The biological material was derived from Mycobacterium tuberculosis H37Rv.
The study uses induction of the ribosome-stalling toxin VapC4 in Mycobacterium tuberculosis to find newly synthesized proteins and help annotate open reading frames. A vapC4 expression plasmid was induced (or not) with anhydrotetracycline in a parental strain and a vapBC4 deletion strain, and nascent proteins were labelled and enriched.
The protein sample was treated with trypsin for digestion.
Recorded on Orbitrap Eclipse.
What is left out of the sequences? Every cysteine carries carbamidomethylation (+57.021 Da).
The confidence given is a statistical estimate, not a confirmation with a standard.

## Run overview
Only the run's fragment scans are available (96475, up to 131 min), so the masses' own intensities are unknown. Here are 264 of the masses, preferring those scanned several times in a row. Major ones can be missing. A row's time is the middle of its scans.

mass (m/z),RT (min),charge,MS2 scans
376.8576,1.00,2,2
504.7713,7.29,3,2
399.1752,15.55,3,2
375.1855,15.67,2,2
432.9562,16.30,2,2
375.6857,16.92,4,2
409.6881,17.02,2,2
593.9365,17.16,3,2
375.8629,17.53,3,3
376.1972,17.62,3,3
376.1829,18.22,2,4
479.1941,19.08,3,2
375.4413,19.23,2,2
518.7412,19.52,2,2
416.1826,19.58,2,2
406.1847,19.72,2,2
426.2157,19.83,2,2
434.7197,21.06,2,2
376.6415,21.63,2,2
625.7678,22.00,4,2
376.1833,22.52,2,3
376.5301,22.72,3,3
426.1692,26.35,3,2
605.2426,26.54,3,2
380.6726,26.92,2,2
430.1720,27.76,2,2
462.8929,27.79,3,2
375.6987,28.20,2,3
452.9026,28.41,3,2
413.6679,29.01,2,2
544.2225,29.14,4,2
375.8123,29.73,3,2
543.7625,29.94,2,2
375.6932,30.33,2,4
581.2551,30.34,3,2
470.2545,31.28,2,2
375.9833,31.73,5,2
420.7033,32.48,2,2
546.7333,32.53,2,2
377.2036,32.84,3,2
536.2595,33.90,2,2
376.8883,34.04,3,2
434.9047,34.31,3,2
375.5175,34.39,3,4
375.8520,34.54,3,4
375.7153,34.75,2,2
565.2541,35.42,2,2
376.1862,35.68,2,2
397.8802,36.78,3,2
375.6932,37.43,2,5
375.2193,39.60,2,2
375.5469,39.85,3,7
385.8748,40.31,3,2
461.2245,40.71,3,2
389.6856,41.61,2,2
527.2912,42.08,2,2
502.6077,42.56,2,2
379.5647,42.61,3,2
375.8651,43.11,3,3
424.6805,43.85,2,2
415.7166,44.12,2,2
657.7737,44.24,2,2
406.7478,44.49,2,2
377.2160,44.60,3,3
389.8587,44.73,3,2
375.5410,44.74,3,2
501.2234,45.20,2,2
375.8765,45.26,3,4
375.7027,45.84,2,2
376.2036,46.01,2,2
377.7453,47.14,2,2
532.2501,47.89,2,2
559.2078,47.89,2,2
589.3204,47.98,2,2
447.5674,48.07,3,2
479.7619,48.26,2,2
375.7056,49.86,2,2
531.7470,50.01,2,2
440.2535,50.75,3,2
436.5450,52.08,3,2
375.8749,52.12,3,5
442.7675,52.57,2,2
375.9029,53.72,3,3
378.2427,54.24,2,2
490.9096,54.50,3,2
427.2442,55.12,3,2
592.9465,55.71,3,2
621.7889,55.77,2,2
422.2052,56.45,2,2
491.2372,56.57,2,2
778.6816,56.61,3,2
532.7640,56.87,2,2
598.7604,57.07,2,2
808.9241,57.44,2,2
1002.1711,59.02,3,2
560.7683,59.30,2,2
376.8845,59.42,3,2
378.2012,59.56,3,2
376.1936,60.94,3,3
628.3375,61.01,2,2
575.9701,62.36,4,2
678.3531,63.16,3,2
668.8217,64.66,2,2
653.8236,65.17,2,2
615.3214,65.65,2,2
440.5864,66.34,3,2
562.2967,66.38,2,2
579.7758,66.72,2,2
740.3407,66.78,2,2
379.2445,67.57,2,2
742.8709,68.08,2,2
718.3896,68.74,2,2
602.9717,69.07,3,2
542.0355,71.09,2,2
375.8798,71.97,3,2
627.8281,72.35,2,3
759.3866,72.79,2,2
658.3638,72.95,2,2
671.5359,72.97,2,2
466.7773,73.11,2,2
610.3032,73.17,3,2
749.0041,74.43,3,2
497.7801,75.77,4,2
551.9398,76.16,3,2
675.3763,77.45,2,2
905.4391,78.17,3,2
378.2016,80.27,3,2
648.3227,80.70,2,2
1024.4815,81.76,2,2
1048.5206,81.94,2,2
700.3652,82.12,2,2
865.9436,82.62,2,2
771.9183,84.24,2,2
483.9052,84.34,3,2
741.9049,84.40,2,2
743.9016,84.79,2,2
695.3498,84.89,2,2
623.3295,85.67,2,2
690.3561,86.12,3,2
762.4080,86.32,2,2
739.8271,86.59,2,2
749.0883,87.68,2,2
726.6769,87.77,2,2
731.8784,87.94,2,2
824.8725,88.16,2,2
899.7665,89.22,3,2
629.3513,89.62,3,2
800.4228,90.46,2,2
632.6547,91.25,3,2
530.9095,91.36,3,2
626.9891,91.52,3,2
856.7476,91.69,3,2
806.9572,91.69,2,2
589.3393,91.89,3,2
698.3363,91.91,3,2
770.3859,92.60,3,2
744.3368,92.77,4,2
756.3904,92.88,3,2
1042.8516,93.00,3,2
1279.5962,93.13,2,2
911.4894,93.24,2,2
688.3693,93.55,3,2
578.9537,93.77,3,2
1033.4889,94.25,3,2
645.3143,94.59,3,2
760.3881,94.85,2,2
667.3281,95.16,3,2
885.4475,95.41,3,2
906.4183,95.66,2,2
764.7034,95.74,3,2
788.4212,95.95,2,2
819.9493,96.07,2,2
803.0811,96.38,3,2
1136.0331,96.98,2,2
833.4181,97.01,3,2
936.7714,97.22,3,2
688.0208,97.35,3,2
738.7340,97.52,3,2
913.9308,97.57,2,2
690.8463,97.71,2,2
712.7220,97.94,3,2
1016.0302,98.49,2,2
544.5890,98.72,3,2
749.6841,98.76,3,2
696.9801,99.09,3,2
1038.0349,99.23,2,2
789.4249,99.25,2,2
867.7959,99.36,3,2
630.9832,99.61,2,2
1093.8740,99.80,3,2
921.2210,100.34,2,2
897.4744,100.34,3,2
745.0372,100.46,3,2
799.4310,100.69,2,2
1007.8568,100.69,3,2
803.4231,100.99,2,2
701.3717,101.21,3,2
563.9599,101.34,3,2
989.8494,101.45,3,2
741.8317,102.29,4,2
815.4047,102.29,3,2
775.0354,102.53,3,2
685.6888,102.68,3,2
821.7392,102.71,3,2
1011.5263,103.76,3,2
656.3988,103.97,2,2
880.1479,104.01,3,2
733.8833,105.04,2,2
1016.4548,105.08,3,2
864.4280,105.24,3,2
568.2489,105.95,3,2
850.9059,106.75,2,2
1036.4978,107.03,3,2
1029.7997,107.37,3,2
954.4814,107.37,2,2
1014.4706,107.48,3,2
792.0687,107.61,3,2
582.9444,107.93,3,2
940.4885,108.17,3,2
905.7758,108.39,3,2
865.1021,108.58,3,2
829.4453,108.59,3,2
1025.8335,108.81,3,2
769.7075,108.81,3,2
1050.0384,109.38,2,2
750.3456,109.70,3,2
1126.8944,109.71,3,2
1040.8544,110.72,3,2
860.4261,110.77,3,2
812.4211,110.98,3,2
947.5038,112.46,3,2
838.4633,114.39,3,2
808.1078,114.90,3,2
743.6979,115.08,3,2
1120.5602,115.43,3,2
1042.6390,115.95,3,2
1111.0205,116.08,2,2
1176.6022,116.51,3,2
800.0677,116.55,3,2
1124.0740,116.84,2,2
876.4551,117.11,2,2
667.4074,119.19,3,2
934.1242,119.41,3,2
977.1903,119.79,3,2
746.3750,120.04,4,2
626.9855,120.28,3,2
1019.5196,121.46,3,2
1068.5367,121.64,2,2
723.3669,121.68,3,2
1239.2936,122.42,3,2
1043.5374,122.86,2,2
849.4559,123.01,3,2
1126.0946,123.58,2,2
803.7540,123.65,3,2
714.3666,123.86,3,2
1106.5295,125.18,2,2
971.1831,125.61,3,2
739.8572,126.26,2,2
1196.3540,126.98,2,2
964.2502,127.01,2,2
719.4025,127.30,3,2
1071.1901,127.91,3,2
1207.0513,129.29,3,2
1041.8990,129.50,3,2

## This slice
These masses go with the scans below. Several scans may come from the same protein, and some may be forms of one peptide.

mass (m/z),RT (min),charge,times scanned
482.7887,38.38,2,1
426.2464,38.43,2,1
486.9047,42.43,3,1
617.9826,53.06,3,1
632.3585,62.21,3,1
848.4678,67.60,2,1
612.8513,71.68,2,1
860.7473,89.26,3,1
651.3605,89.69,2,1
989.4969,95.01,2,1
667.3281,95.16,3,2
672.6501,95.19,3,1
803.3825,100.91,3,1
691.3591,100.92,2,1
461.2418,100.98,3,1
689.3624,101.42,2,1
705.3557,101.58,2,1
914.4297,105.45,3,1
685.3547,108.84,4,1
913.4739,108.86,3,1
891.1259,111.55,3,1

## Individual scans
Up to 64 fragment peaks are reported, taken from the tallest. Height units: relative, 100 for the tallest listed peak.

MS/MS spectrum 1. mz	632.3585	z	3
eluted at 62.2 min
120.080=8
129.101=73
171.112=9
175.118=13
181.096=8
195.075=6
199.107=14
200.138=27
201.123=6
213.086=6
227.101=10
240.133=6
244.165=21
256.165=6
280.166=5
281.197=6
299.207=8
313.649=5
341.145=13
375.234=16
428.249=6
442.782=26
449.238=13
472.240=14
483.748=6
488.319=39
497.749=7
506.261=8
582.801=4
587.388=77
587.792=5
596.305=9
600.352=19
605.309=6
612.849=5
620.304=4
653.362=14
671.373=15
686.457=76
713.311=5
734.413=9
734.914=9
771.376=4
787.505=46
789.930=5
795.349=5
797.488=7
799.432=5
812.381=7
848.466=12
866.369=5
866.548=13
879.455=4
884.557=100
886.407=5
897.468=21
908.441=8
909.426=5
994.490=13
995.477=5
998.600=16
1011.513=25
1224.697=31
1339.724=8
What each peak is:
internal-PT-CO	171.112
y1	175.118
internal-PT-H2O	181.096
internal-PT	199.107
b2	200.138
internal-TV	201.123
internal-DP	213.086
internal-PE	227.101
b3-H2O	281.197
b3	299.207
internal-PEN	341.145
y3	375.234
b4	428.249
y8 2+	442.782
b8 2+	449.238
internal-VEKD	472.240
y4	488.319
b9-NH3 2+	497.749
b9 2+	506.261
y5	587.388
b11-H2O 2+	596.305
b11 2+	605.309
y11 2+	612.849
b6-H2O	653.362
b6	671.373
y6	686.457
y13 2+	734.413
y13 2+ 13C	734.914
y7	787.505
y14-H2O 2+	789.930
y15 2+	848.466
y8-H2O	866.548
b8-H2O	879.455
y8	884.557
b8	897.468
b9-NH3	994.490
y9	998.600
b9	1011.513
y11	1224.697
y12	1339.724
Possible peptides:
- AKVEKDPENPTVVLTVR [99%]

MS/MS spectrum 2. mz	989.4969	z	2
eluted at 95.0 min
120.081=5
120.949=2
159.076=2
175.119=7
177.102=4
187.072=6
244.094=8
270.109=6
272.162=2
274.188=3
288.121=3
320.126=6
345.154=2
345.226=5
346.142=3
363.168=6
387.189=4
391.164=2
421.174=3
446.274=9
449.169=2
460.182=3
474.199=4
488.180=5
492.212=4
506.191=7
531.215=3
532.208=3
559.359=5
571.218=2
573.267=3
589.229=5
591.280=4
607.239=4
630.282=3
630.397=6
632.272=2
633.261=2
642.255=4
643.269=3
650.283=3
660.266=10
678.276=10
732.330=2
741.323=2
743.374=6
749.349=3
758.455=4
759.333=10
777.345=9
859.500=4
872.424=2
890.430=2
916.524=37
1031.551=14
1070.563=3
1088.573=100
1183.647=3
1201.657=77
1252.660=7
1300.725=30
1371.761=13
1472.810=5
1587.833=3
What each peak is:
Imm-F	120.081
a2	159.076
y1	175.119
b2	187.072
b3	244.094
internal-DTA-H2O	270.109
internal-TAV	272.162
y2	274.188
internal-DTA	288.121
internal-GFD	320.126
y3	345.226
a4	363.168
internal-DTAV	387.189
b4	391.164
internal-GFDT	421.174
y4	446.274
internal-EGFD	449.169
b5-H2O	488.180
b5	506.191
y5	559.359
b6-H2O	589.229
b6	607.239
y6	630.397
a7	650.283
b7-H2O	660.266
b7	678.276
a8	749.349
y7	758.455
b8-H2O	759.333
b8	777.345
y8	859.500
b9-H2O	872.424
b9	890.430
y9	916.524
y10	1031.551
y11-H2O	1070.563
y11	1088.573
y12-H2O	1183.647
y12	1201.657
y13	1300.725
y14	1371.761
y15	1472.810
y16	1587.833
Possible peptides:
- GEGFDTAVIGDGTQALTAVR [99%]

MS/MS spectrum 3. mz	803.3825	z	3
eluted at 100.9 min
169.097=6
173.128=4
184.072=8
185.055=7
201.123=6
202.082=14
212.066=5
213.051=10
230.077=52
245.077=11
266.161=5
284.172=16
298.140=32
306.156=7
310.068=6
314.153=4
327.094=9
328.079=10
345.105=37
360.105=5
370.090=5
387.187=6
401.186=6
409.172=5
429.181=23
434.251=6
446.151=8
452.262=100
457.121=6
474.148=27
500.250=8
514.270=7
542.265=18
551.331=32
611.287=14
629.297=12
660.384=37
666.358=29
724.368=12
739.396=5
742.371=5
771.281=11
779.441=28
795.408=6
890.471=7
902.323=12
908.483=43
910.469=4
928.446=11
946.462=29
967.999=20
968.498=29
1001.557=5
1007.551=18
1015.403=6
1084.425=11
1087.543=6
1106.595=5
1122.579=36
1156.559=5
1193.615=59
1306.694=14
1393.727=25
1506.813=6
What each peak is:
internal-PA	169.097
internal-LS-CO	173.128
internal-LS	201.123
a2	202.082
b2-H2O	212.066
b2-NH3	213.051
b2	230.077
internal-DE	245.077
y2-H2O	266.161
y2	284.172
internal-EPA	298.140
internal-PAH	306.156
b3-H2O	327.094
b3-NH3	328.079
b3	345.105
internal-DDE	360.105
internal-SIAD	387.187
internal-PAEM	429.181
y4-H2O	434.251
a4	446.151
y4	452.262
b4-NH3	457.121
b4	474.148
internal-PAEML	542.265
y5	551.331
internal-PAEMLS	629.297
y6	666.358
b7	771.281
y7	779.441
y8-H2O	890.471
b8	902.323
y8	908.483
y17-H2O 2+	910.469
y18 2+	967.999
y18 2+ 13C	968.498
y9	1007.551
b9	1015.403
b10-H2O	1084.425
y10	1122.579
y11	1193.615
y12	1306.694
y13	1393.727
y14	1506.813
Possible peptides:
- NDDEPAEMLSIADVEIDVPAHK [99%]

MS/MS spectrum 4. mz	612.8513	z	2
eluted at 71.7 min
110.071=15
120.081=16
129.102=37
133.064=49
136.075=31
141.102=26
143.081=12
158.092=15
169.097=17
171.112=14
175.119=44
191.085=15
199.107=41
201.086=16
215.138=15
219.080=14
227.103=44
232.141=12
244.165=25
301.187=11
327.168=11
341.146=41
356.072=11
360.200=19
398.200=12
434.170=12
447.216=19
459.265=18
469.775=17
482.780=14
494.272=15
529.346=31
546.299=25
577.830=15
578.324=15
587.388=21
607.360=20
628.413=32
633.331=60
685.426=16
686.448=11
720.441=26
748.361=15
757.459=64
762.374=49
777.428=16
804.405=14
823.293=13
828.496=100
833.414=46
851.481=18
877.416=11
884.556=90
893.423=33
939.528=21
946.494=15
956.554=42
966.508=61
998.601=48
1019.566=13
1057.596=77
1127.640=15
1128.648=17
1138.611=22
Relative to scan 1, the neutral mass is about 670.37 Da lighter. Recurring here: that scan's y1, y5, y8 and y9. Moved by the same mass: scan 1's b8 to 227.103 (b2 here), b9 to 341.146 (b3 here).
What each peak is:
y1-NH3	158.092
y1	175.119
a2	199.107
b2	227.103
b3	341.146
y5	587.388
y8	884.556
y9	998.601
y10	1127.640
y10 13C	1128.648
Possible peptides:
- PENPTVVLTVR [99%]

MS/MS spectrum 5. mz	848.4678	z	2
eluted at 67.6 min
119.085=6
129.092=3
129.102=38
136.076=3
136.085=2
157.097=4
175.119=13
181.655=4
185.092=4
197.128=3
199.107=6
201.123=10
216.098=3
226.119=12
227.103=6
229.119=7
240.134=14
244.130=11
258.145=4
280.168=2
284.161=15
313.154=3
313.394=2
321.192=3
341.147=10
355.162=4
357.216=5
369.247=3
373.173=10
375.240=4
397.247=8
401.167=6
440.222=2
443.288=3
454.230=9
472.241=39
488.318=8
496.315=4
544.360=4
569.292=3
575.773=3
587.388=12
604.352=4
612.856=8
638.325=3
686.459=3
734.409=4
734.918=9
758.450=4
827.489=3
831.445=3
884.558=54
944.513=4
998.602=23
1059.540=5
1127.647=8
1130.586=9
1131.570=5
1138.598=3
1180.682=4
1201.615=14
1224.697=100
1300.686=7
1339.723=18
Relative to scan 1, the neutral mass is about 199.13 Da lighter. Recurring here: that scan's y5, y6, y8, y9, y11, y11 2+, y12 and y13 2+. Moved by the same mass: scan 1's b4 to 229.119 (b2 here), b6 to 472.241 (b4 here).
What each peak is:
y1	175.119
internal-PT	199.107
a2	201.123
internal-PE	227.103
b2	229.119
internal-EK-H2O	240.134
internal-KD	244.130
internal-EK	258.145
internal-NPT	313.154
internal-PEN	341.147
internal-EKD-H2O	355.162
b3	357.216
internal-EKD	373.173
y3	375.240
internal-PTVV	397.247
b4-H2O	454.230
b4	472.241
y4	488.318
b5	569.292
y5	587.388
y11 2+	612.856
y6	686.459
y13 2+	734.409
y8	884.558
y9	998.602
y10	1127.647
y11	1224.697
y12	1339.723
Possible peptides:
- VEKDPENPTVVLTVR [99%]

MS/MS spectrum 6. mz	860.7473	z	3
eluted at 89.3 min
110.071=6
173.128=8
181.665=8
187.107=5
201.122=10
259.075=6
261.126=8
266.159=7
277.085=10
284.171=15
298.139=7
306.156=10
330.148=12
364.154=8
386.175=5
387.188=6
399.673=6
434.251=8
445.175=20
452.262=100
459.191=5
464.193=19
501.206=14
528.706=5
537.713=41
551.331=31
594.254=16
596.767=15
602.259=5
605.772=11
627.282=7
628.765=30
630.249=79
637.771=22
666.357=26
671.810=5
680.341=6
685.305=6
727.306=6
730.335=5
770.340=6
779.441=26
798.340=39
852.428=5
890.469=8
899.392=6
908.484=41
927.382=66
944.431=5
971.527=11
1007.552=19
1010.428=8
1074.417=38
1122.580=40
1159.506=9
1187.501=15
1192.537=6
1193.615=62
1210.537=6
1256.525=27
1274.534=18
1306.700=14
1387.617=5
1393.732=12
Compared with scan 3, the neutral mass is about 172.09 Da heavier. Recurring here: that scan's y6, y7, y8, y9, y10, y11, y12 and y13. Shifted by that mass: that scan's b8 to 1074.417 (b9 here), b9 to 1187.501 (b10 here).
What each peak is:
Imm-H	110.071
internal-LS-CO	173.128
internal-LS	201.122
internal-EM[+15.9949]-H2O	259.075
internal-M[+15.9949]L	261.126
y2-H2O	266.159
internal-EM[+15.9949]	277.085
y2	284.171
internal-EPA	298.139
internal-PAH	306.156
b6 2+	364.154
b3	386.175
internal-SIAD	387.188
b7 2+	399.673
y4-H2O	434.251
internal-PAEM[+15.9949]	445.175
y4	452.262
b8 2+	464.193
b4	501.206
b9-H2O 2+	528.706
b9 2+	537.713
y5	551.331
b10 2+	594.254
b11-H2O 2+	628.765
b5	630.249
b11 2+	637.771
y6	666.357
b12-H2O 2+	685.305
b6	727.306
a7	770.340
y7	779.441
b7	798.340
y8-H2O	890.469
a8	899.392
y8	908.484
b8	927.382
y9	1007.552
b9	1074.417
y10	1122.580
a10	1159.506
b10	1187.501
y11	1193.615
b11-CH4SO	1210.537
b11-H2O	1256.525
b11	1274.534
y12	1306.700
b12	1387.617
y13	1393.732
Possible peptides:
- RNDDEPAEM[+15.9949]LSIADVEIDVPAHK [99%]

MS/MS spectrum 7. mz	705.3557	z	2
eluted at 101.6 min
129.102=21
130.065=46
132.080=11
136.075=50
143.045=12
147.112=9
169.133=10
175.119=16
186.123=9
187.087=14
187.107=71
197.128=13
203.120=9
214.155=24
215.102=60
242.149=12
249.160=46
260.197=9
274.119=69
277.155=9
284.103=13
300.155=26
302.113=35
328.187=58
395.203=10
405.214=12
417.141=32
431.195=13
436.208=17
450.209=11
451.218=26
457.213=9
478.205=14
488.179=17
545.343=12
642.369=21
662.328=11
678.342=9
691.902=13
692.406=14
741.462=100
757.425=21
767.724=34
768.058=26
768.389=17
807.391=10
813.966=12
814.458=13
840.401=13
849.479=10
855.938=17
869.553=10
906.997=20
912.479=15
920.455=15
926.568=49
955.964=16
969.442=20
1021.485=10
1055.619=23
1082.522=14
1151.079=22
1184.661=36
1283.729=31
What each peak is:
Imm-Y	136.075
y1	175.119
a2	187.107
b2	215.102
b3	328.187
y3	395.203
y6	840.401
y7	969.442
y8	1082.522
Possible peptides:
- DVLLEQVW[+31.9898]GYR [85%]

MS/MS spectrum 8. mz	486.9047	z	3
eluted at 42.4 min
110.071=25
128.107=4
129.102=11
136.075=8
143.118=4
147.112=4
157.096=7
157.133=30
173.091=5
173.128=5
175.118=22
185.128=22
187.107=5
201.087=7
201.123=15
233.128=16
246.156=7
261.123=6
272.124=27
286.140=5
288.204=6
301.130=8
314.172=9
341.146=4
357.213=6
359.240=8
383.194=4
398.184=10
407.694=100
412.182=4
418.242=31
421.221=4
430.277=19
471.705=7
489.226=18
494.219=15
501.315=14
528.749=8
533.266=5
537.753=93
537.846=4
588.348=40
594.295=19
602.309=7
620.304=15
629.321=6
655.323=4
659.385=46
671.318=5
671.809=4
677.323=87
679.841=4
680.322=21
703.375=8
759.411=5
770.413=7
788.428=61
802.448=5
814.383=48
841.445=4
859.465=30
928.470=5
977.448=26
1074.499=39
What each peak is:
Imm-H	110.071
a2	129.102
Imm-Y	136.075
b2	157.096
internal-AT	173.091
y1	175.118
internal-PY-CO	233.128
internal-PY	261.123
b3	272.124
internal-GDI	286.140
internal-YH	301.130
internal-GDIP	383.194
internal-PYH	398.184
y8 2+	407.694
y4	418.242
y9 2+	489.226
y10-H2O 2+	528.749
y5	533.266
y10 2+	537.753
y11 2+	594.295
y6	620.304
y13-H2O 2+	671.318
y13-NH3 2+	671.809
y7	677.323
y13 2+	680.322
y8	814.383
y9	977.448
y10	1074.499
Possible peptides:
- VGDIPYHGSDAATR [99%]
Probably mixed in: LAEASAAIAR/2 at m/z 486.78, with b2 185.128, y2 246.156, b3 314.172, y3 359.240, y4 430.277, y5 501.315, y6 588.348, y7 659.385, y8 788.428, y9 859.465

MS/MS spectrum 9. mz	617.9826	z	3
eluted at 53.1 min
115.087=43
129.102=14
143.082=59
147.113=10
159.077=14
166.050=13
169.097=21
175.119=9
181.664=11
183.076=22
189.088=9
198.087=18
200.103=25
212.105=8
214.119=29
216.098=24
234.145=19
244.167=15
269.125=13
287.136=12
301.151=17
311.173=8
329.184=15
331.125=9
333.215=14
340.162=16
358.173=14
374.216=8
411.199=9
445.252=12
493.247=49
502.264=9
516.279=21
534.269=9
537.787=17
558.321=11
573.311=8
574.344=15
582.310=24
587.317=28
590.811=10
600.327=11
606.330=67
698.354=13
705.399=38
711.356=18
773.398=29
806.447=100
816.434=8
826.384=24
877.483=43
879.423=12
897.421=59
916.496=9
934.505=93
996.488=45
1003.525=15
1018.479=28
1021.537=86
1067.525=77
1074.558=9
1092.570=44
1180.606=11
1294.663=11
What each peak is:
y1	175.119
b2-NH3	183.076
b2	200.103
internal-QTG-H2O	269.125
internal-QTG	287.136
b3	301.151
internal-TNI-H2O	311.173
internal-TNI	329.184
b4-H2O	340.162
b4	358.173
y3	374.216
y4	445.252
y10 2+	534.269
y5	582.310
y11 2+	590.811
y13 2+	698.354
y6	711.356
y7	826.384
y8	897.421
y9	996.488
y10	1067.525
y11	1180.606
y12	1294.663
Possible peptides:
- AQTGVTNIAVADEHAAQR [99%]
Probably mixed in: AAASGATVLCVSK/2 at m/z 617.83, with b2 143.082, y1 147.113, b3 214.119, y2 234.145, y3 333.215, y4 493.247, y5 606.330, y6 705.399, y7 806.447, y8 877.483, y9 934.505, y10 1021.537, y11 1092.570

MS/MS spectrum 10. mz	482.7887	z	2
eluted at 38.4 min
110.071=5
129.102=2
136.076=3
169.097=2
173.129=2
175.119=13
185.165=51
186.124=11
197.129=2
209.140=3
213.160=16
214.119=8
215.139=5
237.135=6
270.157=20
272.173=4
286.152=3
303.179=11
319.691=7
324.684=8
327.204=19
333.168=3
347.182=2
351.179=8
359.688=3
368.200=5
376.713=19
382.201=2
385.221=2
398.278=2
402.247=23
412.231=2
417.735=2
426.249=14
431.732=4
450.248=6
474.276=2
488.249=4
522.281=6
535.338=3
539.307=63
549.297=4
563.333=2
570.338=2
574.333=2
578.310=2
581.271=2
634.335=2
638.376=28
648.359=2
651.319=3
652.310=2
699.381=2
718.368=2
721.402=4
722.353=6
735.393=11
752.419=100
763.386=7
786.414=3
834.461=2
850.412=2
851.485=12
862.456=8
What each peak is:
Imm-H	110.071
y1	175.119
a2	185.165
internal-VN-CO	186.124
internal-VH-CO	209.140
b2	213.160
internal-VN	214.119
internal-VH	237.135
y4 2+	270.157
y2-NH3	286.152
y2	303.179
y5 2+	319.691
b3	327.204
internal-NVH	351.179
y6-NH3 2+	368.200
y6 2+	376.713
y3-NH3	385.221
y3	402.247
y7-NH3 2+	417.735
y7 2+	426.249
internal-VNVH	450.248
precursor-NH3 2+	474.276
y4-NH3	522.281
a5	535.338
y4	539.307
b5	563.333
y5	638.376
y6-NH3	735.393
y6	752.419
y7-NH3	834.461
y7	851.485
Possible peptides:
- LVNVHVQR [99%]

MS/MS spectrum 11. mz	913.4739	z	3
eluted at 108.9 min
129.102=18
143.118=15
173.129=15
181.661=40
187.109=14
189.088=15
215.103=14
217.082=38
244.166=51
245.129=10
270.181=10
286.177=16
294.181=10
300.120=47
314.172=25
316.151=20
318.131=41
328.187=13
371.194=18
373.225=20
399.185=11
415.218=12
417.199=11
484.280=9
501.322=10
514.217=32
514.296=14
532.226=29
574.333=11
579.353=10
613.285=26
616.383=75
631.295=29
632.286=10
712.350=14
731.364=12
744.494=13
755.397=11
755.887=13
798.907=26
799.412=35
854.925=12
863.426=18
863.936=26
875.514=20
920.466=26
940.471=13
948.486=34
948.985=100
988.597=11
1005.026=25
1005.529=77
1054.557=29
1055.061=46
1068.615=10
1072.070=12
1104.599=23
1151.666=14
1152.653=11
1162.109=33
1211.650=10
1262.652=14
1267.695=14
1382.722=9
What each peak is:
y1-H2O	129.102
internal-VD-CO	187.109
a2	189.088
internal-VD	215.103
b2	217.082
y2	244.166
internal-PF	245.129
internal-VLG	270.181
b3-H2O	300.120
internal-VDV	314.172
internal-DTV	316.151
b3	318.131
internal-IMK	373.225
b4-H2O	399.185
internal-TVDV	415.218
b4	417.199
y4-H2O	501.322
b5-H2O	514.217
b5	532.226
b6-H2O	613.285
y5	616.383
b6	631.295
b7-H2O	712.350
y13 2+	755.397
y14 2+	798.907
y14 2+ 13C	799.412
y15-NH3 2+	854.925
y15 2+	863.426
y15 2+ 13C	863.936
y7	875.514
y17 2+	948.486
y8	988.597
y18 2+	1005.026
y19 2+	1054.557
y19 2+ 13C	1055.061
y9	1151.666
Possible peptides:
- TDTVDVVLGLESGADDYIMKPFKPK [99%]

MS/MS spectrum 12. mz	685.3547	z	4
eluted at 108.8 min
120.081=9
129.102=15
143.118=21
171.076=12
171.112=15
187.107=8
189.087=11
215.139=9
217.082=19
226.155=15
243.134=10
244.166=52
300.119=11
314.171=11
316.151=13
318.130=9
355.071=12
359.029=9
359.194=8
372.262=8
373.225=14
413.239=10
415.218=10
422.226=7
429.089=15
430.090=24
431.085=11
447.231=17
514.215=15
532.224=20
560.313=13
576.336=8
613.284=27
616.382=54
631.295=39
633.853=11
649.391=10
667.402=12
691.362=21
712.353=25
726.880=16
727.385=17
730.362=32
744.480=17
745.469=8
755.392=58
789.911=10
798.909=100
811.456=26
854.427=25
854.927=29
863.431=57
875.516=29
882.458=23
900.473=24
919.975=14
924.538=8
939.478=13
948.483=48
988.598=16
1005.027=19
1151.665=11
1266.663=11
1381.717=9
The same neutral mass as scan 11, in a different charge state and at about the same time. The peaks in common include that scan's y7, y8, y9, y13 2+, y14 2+, y15 2+, y17 2+ and y18 2+.
What each peak is:
Imm-F	120.081
y1-H2O	129.102
internal-LG-CO	143.118
internal-LG	171.112
a2	189.087
internal-LE-CO	215.139
b2	217.082
y2-H2O	226.155
internal-LE	243.134
y2	244.166
b3-H2O	300.119
internal-VDV	314.171
internal-DTV	316.151
b3	318.130
y3	372.262
internal-IMK	373.225
internal-VDVV	413.239
internal-TVDV	415.218
b5-H2O	514.215
b5	532.224
y9 2+	576.336
b6-H2O	613.284
y5	616.382
b6	631.295
y10 2+	633.853
y11 2+	691.362
b7-H2O	712.353
y12 2+	726.880
y12 2+ 13C	727.385
b7	730.362
y6	744.480
y13 2+	755.392
y14-H2O 2+	789.911
y14 2+	798.909
y15-H2O 2+	854.427
y15-NH3 2+	854.927
y15 2+	863.431
y7	875.516
b9-H2O	882.458
b9	900.473
y16 2+	919.975
y17-H2O 2+	939.478
y17 2+	948.483
y8	988.598
y18 2+	1005.027
y9	1151.665
y11	1381.717
Possible peptides:
- TDTVDVVLGLESGADDYIMKPFKPK [99%]

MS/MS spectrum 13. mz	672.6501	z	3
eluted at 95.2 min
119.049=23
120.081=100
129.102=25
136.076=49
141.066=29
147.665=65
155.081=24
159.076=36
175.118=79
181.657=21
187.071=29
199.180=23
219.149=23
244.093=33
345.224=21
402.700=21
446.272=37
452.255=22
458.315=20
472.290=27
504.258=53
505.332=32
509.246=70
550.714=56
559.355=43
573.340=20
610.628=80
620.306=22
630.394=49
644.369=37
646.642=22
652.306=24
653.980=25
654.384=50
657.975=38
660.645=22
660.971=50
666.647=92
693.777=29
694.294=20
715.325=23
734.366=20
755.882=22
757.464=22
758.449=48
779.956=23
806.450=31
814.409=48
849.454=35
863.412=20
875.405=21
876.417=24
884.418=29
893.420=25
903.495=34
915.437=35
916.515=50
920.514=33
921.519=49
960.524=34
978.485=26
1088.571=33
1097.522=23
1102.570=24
Against scan 2, this peptide measures about 37.95 Da heavier. The peaks in common include that scan's b3, y1, y3, y4, y5, y6, y7 and y9.
What each peak is:
Imm-F	120.081
a2	159.076
y1	175.118
b2	187.071
b3	244.093
y3	345.224
y4	446.272
y5	559.355
y18 3+	610.628
y12 2+	620.306
y6	630.394
precursor-H2O 3+	666.647
y15 2+	755.882
y7	758.449
y18 2+	915.437
y9	916.515
Possible peptides:
- GEGFDTAVIGDGTQALTAVR, carrying a calcium ion in place of two protons (+37.947 Da) at an undetermined site [90%]

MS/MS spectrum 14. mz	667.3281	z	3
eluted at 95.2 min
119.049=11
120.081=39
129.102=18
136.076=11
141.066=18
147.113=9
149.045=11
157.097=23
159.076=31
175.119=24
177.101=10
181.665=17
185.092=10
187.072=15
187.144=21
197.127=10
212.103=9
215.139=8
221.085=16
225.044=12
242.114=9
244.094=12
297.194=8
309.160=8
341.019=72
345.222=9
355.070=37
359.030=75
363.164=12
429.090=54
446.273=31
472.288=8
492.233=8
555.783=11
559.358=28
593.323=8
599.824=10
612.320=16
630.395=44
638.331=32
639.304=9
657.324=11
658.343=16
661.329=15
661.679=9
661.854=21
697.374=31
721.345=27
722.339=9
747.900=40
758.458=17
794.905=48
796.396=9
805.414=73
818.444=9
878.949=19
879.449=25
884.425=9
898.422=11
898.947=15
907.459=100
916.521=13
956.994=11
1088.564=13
Relative to scan 2, this peptide measures about 21.98 Da heavier. The peaks in common include that scan's b3, y1, y3, y4, y5, y6, y7 and y9.
What each peak is:
Imm-F	120.081
a2	159.076
y1	175.119
b2	187.072
internal-LT-CO	187.144
internal-LT-H2O	197.127
internal-LT	215.139
b3	244.094
y3	345.222
y4	446.273
y11 2+	555.783
y5	559.358
y12 2+	612.320
y6	630.395
precursor-H2O 3+	661.329
y13 2+	661.854
y14 2+	697.374
y15 2+	747.900
y7	758.458
y16 2+	805.414
y17 2+	878.949
y17 2+ 13C	879.449
y18-NH3 2+	898.947
y18 2+	907.459
y9	916.521
Possible peptides:
- GEGFDTAVIGDGTQALTAVR plus a sodium ion in place of a proton (+21.982 Da), site not determined [90%]

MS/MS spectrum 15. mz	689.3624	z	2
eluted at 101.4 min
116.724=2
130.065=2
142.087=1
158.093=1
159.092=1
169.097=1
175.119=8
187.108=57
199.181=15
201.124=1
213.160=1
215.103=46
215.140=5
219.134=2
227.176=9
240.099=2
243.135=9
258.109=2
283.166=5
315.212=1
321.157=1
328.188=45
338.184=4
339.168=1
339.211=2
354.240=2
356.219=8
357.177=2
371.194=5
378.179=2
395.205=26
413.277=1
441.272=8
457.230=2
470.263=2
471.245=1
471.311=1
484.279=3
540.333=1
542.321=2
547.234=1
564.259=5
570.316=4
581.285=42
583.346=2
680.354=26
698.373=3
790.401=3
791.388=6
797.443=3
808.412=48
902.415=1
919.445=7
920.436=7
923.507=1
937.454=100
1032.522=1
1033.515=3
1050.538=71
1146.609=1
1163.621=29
Against scan 7, this peptide measures about 31.99 Da lighter. Recurring here: scan 7's b2, b3, y1 and y3. Shifted by that mass: scan 7's y6 to 808.412, y7 to 937.454, y8 to 1050.538.
What each peak is:
y1-NH3	158.093
Imm-W	159.092
y1	175.119
a2	187.108
internal-LL-CO	199.181
internal-VL	213.160
b2	215.103
internal-LE-CO	215.140
internal-LL	227.176
internal-EQ-H2O	240.099
internal-LE	243.135
internal-EQ	258.109
y2-NH3	321.157
b3	328.188
y2	338.184
internal-EQV-H2O	339.168
internal-LLE	356.219
internal-EQV	357.177
internal-LEQ	371.194
y3-NH3	378.179
y3	395.205
a4	413.277
b4	441.272
internal-LEQV	470.263
internal-LLEQ	484.279
a5	542.321
y4-NH3	564.259
b5	570.316
y4	581.285
y5	680.354
b6	698.373
y6-NH3	791.388
b7	797.443
y6	808.412
y7-H2O	919.445
y7-NH3	920.436
y7	937.454
y8-H2O	1032.522
y8-NH3	1033.515
y8	1050.538
y9	1163.621
Possible peptides:
- DVLLEQVWGYR [99%]

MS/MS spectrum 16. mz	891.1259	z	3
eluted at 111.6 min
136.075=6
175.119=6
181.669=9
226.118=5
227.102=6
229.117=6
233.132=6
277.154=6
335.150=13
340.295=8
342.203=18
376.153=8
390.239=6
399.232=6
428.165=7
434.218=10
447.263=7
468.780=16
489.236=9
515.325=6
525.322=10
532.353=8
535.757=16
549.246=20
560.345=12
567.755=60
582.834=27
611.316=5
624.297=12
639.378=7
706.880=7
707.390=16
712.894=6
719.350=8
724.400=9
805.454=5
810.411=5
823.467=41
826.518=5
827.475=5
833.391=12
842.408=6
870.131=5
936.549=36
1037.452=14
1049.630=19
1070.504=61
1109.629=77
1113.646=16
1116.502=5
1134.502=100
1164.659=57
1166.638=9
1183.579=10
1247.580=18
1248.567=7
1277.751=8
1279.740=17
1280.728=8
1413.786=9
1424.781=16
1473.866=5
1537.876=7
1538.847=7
What each peak is:
y1	175.119
internal-DL	229.117
y2	335.150
internal-LLD	342.203
internal-DLM[+15.9949]	376.153
b3	399.232
y3	434.218
b8 2+	468.780
internal-LDLM[+15.9949]	489.236
b9 2+	525.322
y10-CH4SO 2+	535.757
y4	549.246
y10 2+	567.755
b10 2+	582.834
b5	611.316
y11 2+	624.297
b11 2+	639.378
b12 2+	712.894
y6	719.350
b6	724.400
b7-H2O	805.454
y21 3+	810.411
b7	823.467
y7	833.391
b8	936.549
y9	1037.452
b9	1049.630
y10-CH4SO	1070.504
y10-H2O	1116.502
y10	1134.502
b10	1164.659
y11	1247.580
b11	1277.751
b12	1424.781
b13-CH4SO	1473.866
b13	1537.876
Possible peptides:
- ELRPDLVLLDLM[+15.9949]LPGM[+15.9949]NGIDVCR [99%]
Probably mixed in: LYLIGIPGEPTIVAGLR/2 at m/z 891.53, with b2 277.154, b3 390.239, b5 560.345, y8 826.518, y11 1109.629, y13 1279.740

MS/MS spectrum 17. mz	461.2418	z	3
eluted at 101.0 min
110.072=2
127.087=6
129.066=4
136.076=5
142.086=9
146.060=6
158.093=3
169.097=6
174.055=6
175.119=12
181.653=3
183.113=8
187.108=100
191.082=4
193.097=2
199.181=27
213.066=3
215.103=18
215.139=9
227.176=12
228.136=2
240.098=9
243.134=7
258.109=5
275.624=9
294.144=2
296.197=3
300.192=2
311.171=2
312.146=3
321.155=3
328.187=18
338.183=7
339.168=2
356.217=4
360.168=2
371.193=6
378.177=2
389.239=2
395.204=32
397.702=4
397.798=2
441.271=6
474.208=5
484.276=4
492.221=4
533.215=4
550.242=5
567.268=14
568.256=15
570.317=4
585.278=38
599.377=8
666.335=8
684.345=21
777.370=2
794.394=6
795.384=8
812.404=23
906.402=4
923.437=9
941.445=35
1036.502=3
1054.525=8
Against scan 15, this peptide measures about 3.99 Da heavier. The peaks in common include scan 15's b2, b3, b4, b5, y1, y2 and y3. Shifted by that mass: scan 15's y4 to 585.278, y5 to 684.345, y6 to 812.404, y7 to 941.445, y8 to 1054.525.
What each peak is:
Imm-Y	136.076
y1-NH3	158.093
y1	175.119
a2	187.108
internal-LL-CO	199.181
b2	215.103
internal-LE-CO	215.139
internal-LL	227.176
internal-QV	228.136
internal-EQ-H2O	240.098
internal-LE	243.134
internal-EQ	258.109
a3	300.192
y2-NH3	321.155
b3	328.187
y2	338.183
internal-LLE	356.217
internal-LEQ	371.193
y3-NH3	378.177
y3	395.204
b4	441.271
internal-LLEQ	484.276
y4-H2O	567.268
y4-NH3	568.256
b5	570.317
y4	585.278
y5	684.345
y6-NH3	795.384
y6	812.404
y7-H2O	923.437
y7	941.445
y8	1054.525
Possible peptides:
- DVLLEQVW[+3.9949]GYR [90%]

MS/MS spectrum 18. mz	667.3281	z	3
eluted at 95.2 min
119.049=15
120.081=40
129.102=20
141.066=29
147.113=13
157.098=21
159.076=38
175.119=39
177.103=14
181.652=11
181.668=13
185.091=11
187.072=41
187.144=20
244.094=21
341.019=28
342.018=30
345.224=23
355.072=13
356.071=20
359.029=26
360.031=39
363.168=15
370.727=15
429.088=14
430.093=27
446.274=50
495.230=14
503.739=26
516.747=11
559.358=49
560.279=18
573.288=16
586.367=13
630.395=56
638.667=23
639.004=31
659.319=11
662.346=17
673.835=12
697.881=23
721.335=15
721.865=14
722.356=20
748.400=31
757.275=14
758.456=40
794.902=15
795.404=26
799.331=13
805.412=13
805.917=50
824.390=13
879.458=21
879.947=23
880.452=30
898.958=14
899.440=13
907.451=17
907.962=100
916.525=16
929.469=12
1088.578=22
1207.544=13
Same precursor as scan 14 and at about the same time. A modification may sit on another residue here, which would move the fragments between the two sites. Recurring here: scan 14's y3, y4, y5, y6, y7, y9, y16 2+ and y18 2+.
What each peak is:
Imm-F	120.081
a2	159.076
y1	175.119
b2	187.072
b3	244.094
y3	345.224
y7-H2O 2+	370.727
y4	446.274
y5	559.358
y6	630.395
y7	758.456
b8	799.331
y16 2+	805.412
y18-NH3 2+	898.958
y18 2+	907.451
y9	916.525
y11	1088.578
Possible peptides:
- GEGFDTAVIGDGTQALTAVR plus a sodium ion in place of a proton (+21.982 Da), site not determined [90%]

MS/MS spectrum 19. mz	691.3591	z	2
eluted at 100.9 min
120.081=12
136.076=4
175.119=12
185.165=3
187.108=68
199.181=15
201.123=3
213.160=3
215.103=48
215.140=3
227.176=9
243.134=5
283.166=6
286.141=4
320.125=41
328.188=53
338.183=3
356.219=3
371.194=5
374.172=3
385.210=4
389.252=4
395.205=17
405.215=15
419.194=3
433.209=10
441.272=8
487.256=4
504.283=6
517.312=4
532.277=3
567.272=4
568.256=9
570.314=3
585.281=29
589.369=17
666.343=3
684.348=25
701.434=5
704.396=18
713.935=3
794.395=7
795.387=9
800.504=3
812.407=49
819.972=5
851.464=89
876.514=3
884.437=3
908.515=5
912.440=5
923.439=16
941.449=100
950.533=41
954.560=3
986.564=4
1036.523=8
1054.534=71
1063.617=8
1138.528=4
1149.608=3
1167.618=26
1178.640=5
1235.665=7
Same neutral mass as scan 17, in a different charge state and at about the same time. Shared peaks include scan 17's y1, y2, y3, y4, y5, y6, y7 and y8.
What each peak is:
Imm-Y	136.076
y1	175.119
internal-VL-CO	185.165
a2	187.108
internal-LL-CO	199.181
internal-VL	213.160
b2	215.103
internal-LE-CO	215.140
internal-LL	227.176
internal-LE	243.134
b3	328.188
y2	338.183
internal-LLE	356.219
internal-LEQ	371.194
y3	395.205
b4	441.272
y4-H2O	567.272
y4-NH3	568.256
b5	570.314
y4	585.281
y5	684.348
y6-NH3	795.387
y6	812.407
y7-H2O	923.439
y7	941.449
y8-H2O	1036.523
y8	1054.534
y9-H2O	1149.608
y9	1167.618
Possible peptides:
- DVLLEQVW[+3.9949]GYR [90%]

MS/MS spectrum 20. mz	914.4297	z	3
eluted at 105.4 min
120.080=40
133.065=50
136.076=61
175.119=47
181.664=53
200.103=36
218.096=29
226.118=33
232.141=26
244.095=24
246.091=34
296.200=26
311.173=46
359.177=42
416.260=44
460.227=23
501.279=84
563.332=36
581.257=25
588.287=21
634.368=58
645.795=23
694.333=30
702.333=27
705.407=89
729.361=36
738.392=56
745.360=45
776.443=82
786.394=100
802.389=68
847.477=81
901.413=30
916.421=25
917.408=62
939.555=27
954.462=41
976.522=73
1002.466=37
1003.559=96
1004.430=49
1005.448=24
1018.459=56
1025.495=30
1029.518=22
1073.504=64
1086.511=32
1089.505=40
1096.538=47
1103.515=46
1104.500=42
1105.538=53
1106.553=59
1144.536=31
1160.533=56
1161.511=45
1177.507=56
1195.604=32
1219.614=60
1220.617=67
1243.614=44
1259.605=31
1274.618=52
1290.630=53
What each peak is:
Imm-F	120.080
Imm-Y	136.076
y1	175.119
b2	200.103
y2	232.141
y4	416.260
y5	563.332
y6	634.368
y7	705.407
y15-H2O 2+	729.361
y8	776.443
y9	847.477
y10	976.522
b11	1004.430
b12	1103.515
y12	1219.614
y12 13C	1220.617
y13	1290.630
Possible peptides:
- QAGVAGGCMTAVYNAANEEAAAAFLAGR [98%]

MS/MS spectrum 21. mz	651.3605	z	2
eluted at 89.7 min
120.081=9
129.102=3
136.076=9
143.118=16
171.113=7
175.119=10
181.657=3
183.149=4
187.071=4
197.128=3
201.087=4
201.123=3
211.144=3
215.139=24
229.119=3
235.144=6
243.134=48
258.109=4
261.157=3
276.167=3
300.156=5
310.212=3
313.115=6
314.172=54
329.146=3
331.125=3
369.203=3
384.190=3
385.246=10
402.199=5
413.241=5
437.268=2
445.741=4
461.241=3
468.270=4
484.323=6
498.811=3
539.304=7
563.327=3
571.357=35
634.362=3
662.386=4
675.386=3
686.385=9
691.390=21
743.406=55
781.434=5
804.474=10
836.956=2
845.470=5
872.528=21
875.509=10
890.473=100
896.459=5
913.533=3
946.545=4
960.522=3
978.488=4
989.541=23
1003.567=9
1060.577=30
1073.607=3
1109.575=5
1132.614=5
What each peak is:
y1-H2O	129.102
b2	187.071
y2-NH3	201.123
b4-H2O	313.115
b4	331.125
y5	563.327
y6	662.386
y8	872.528
Possible peptides:
- ADSGVPIVMLTAK [90%]

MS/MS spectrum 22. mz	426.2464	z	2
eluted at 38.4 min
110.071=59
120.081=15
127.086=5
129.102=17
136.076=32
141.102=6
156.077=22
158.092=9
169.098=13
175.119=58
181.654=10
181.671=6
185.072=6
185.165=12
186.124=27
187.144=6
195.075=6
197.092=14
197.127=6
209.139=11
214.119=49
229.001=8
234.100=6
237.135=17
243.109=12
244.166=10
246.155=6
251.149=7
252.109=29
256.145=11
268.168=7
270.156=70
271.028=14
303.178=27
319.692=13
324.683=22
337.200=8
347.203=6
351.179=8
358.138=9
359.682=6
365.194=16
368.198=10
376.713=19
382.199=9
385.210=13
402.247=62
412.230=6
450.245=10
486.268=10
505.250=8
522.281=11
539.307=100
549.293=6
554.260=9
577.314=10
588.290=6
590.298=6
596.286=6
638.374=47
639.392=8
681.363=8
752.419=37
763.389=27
Against scan 10, this peptide measures about 113.08 Da lighter. The peaks in common include that scan's y2, y3, y4, y4 2+, y5, y5 2+, y6 and y6 2+. Shifted by that mass: scan 10's b3 to 214.119 (b2 here), b5 to 450.245 (b4 here).
What each peak is:
Imm-H	110.071
y1-NH3	158.092
y1	175.119
a2	186.124
b2-NH3	197.092
internal-VH-CO	209.139
b2	214.119
internal-VH	237.135
y4 2+	270.156
y2	303.178
y5 2+	319.692
internal-NVH	351.179
internal-HVQ	365.194
y6-NH3 2+	368.198
y6 2+	376.713
y3	402.247
b4	450.245
y4-NH3	522.281
y4	539.307
y5	638.374
y6	752.419
Possible peptides:
- VNVHVQR [99%]

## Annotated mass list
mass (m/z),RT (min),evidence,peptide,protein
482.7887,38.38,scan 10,LVNVHVQR,mtrA
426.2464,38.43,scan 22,VNVHVQR,mtrA
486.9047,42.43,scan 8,VGDIPYHGSDAATR,dxr
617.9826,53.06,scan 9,AQTGVTNIAVADEHAAQR,dxr
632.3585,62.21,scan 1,AKVEKDPENPTVVLTVR,mtrA
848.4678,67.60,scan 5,VEKDPENPTVVLTVR,mtrA
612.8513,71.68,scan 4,PENPTVVLTVR,mtrA
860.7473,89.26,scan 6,RNDDEPAEM[+15.9949]LSIADVEIDVPAHK,mtrA
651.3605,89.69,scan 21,ADSGVPIVMLTAK,mtrA
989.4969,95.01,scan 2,GEGFDTAVIGDGTQALTAVR,mtrA
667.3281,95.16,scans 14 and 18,GEGFDTAVIGDGTQALTAVR with a sodium ion in place of a proton (+21.982 Da); the site is not settled,mtrA
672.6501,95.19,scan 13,GEGFDTAVIGDGTQALTAVR + a calcium ion in place of two protons (+37.947 Da) (site open),mtrA
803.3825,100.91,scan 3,NDDEPAEMLSIADVEIDVPAHK,mtrA
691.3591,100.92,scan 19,DVLLEQVW[+3.9949]GYR,mtrA
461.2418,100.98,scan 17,DVLLEQVW[+3.9949]GYR,mtrA
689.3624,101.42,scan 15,DVLLEQVWGYR,mtrA
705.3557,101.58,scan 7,DVLLEQVW[+31.9898]GYR,mtrA
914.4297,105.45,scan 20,QAGVAGGCMTAVYNAANEEAAAAFLAGR,dxr
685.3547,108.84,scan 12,TDTVDVVLGLESGADDYIMKPFKPK,mtrA
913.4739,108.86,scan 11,TDTVDVVLGLESGADDYIMKPFKPK,mtrA
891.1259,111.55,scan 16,ELRPDLVLLDLM[+15.9949]LPGM[+15.9949]NGIDVCR,mtrA

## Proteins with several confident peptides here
- Scans 1, 2, 3, 4, 5, 6, 7, 10, 11, 12, 13, 14, 15, 16, 17, 18, 19, 21 and 22: 12 peptides of DNA-binding response regulator MtrA (mtrA, P9WGM7). These scans cover residues 27-69, 73-110, 122-144, 176-186, 193-200 and 203-219 of its 228 residues.
- Scans 8, 9 and 20: 3 peptides of 1-deoxy-D-xylulose 5-phosphate reductoisomerase (dxr, P9WNS1). These scans cover residues 59-90 and 314-341 of its 413 residues.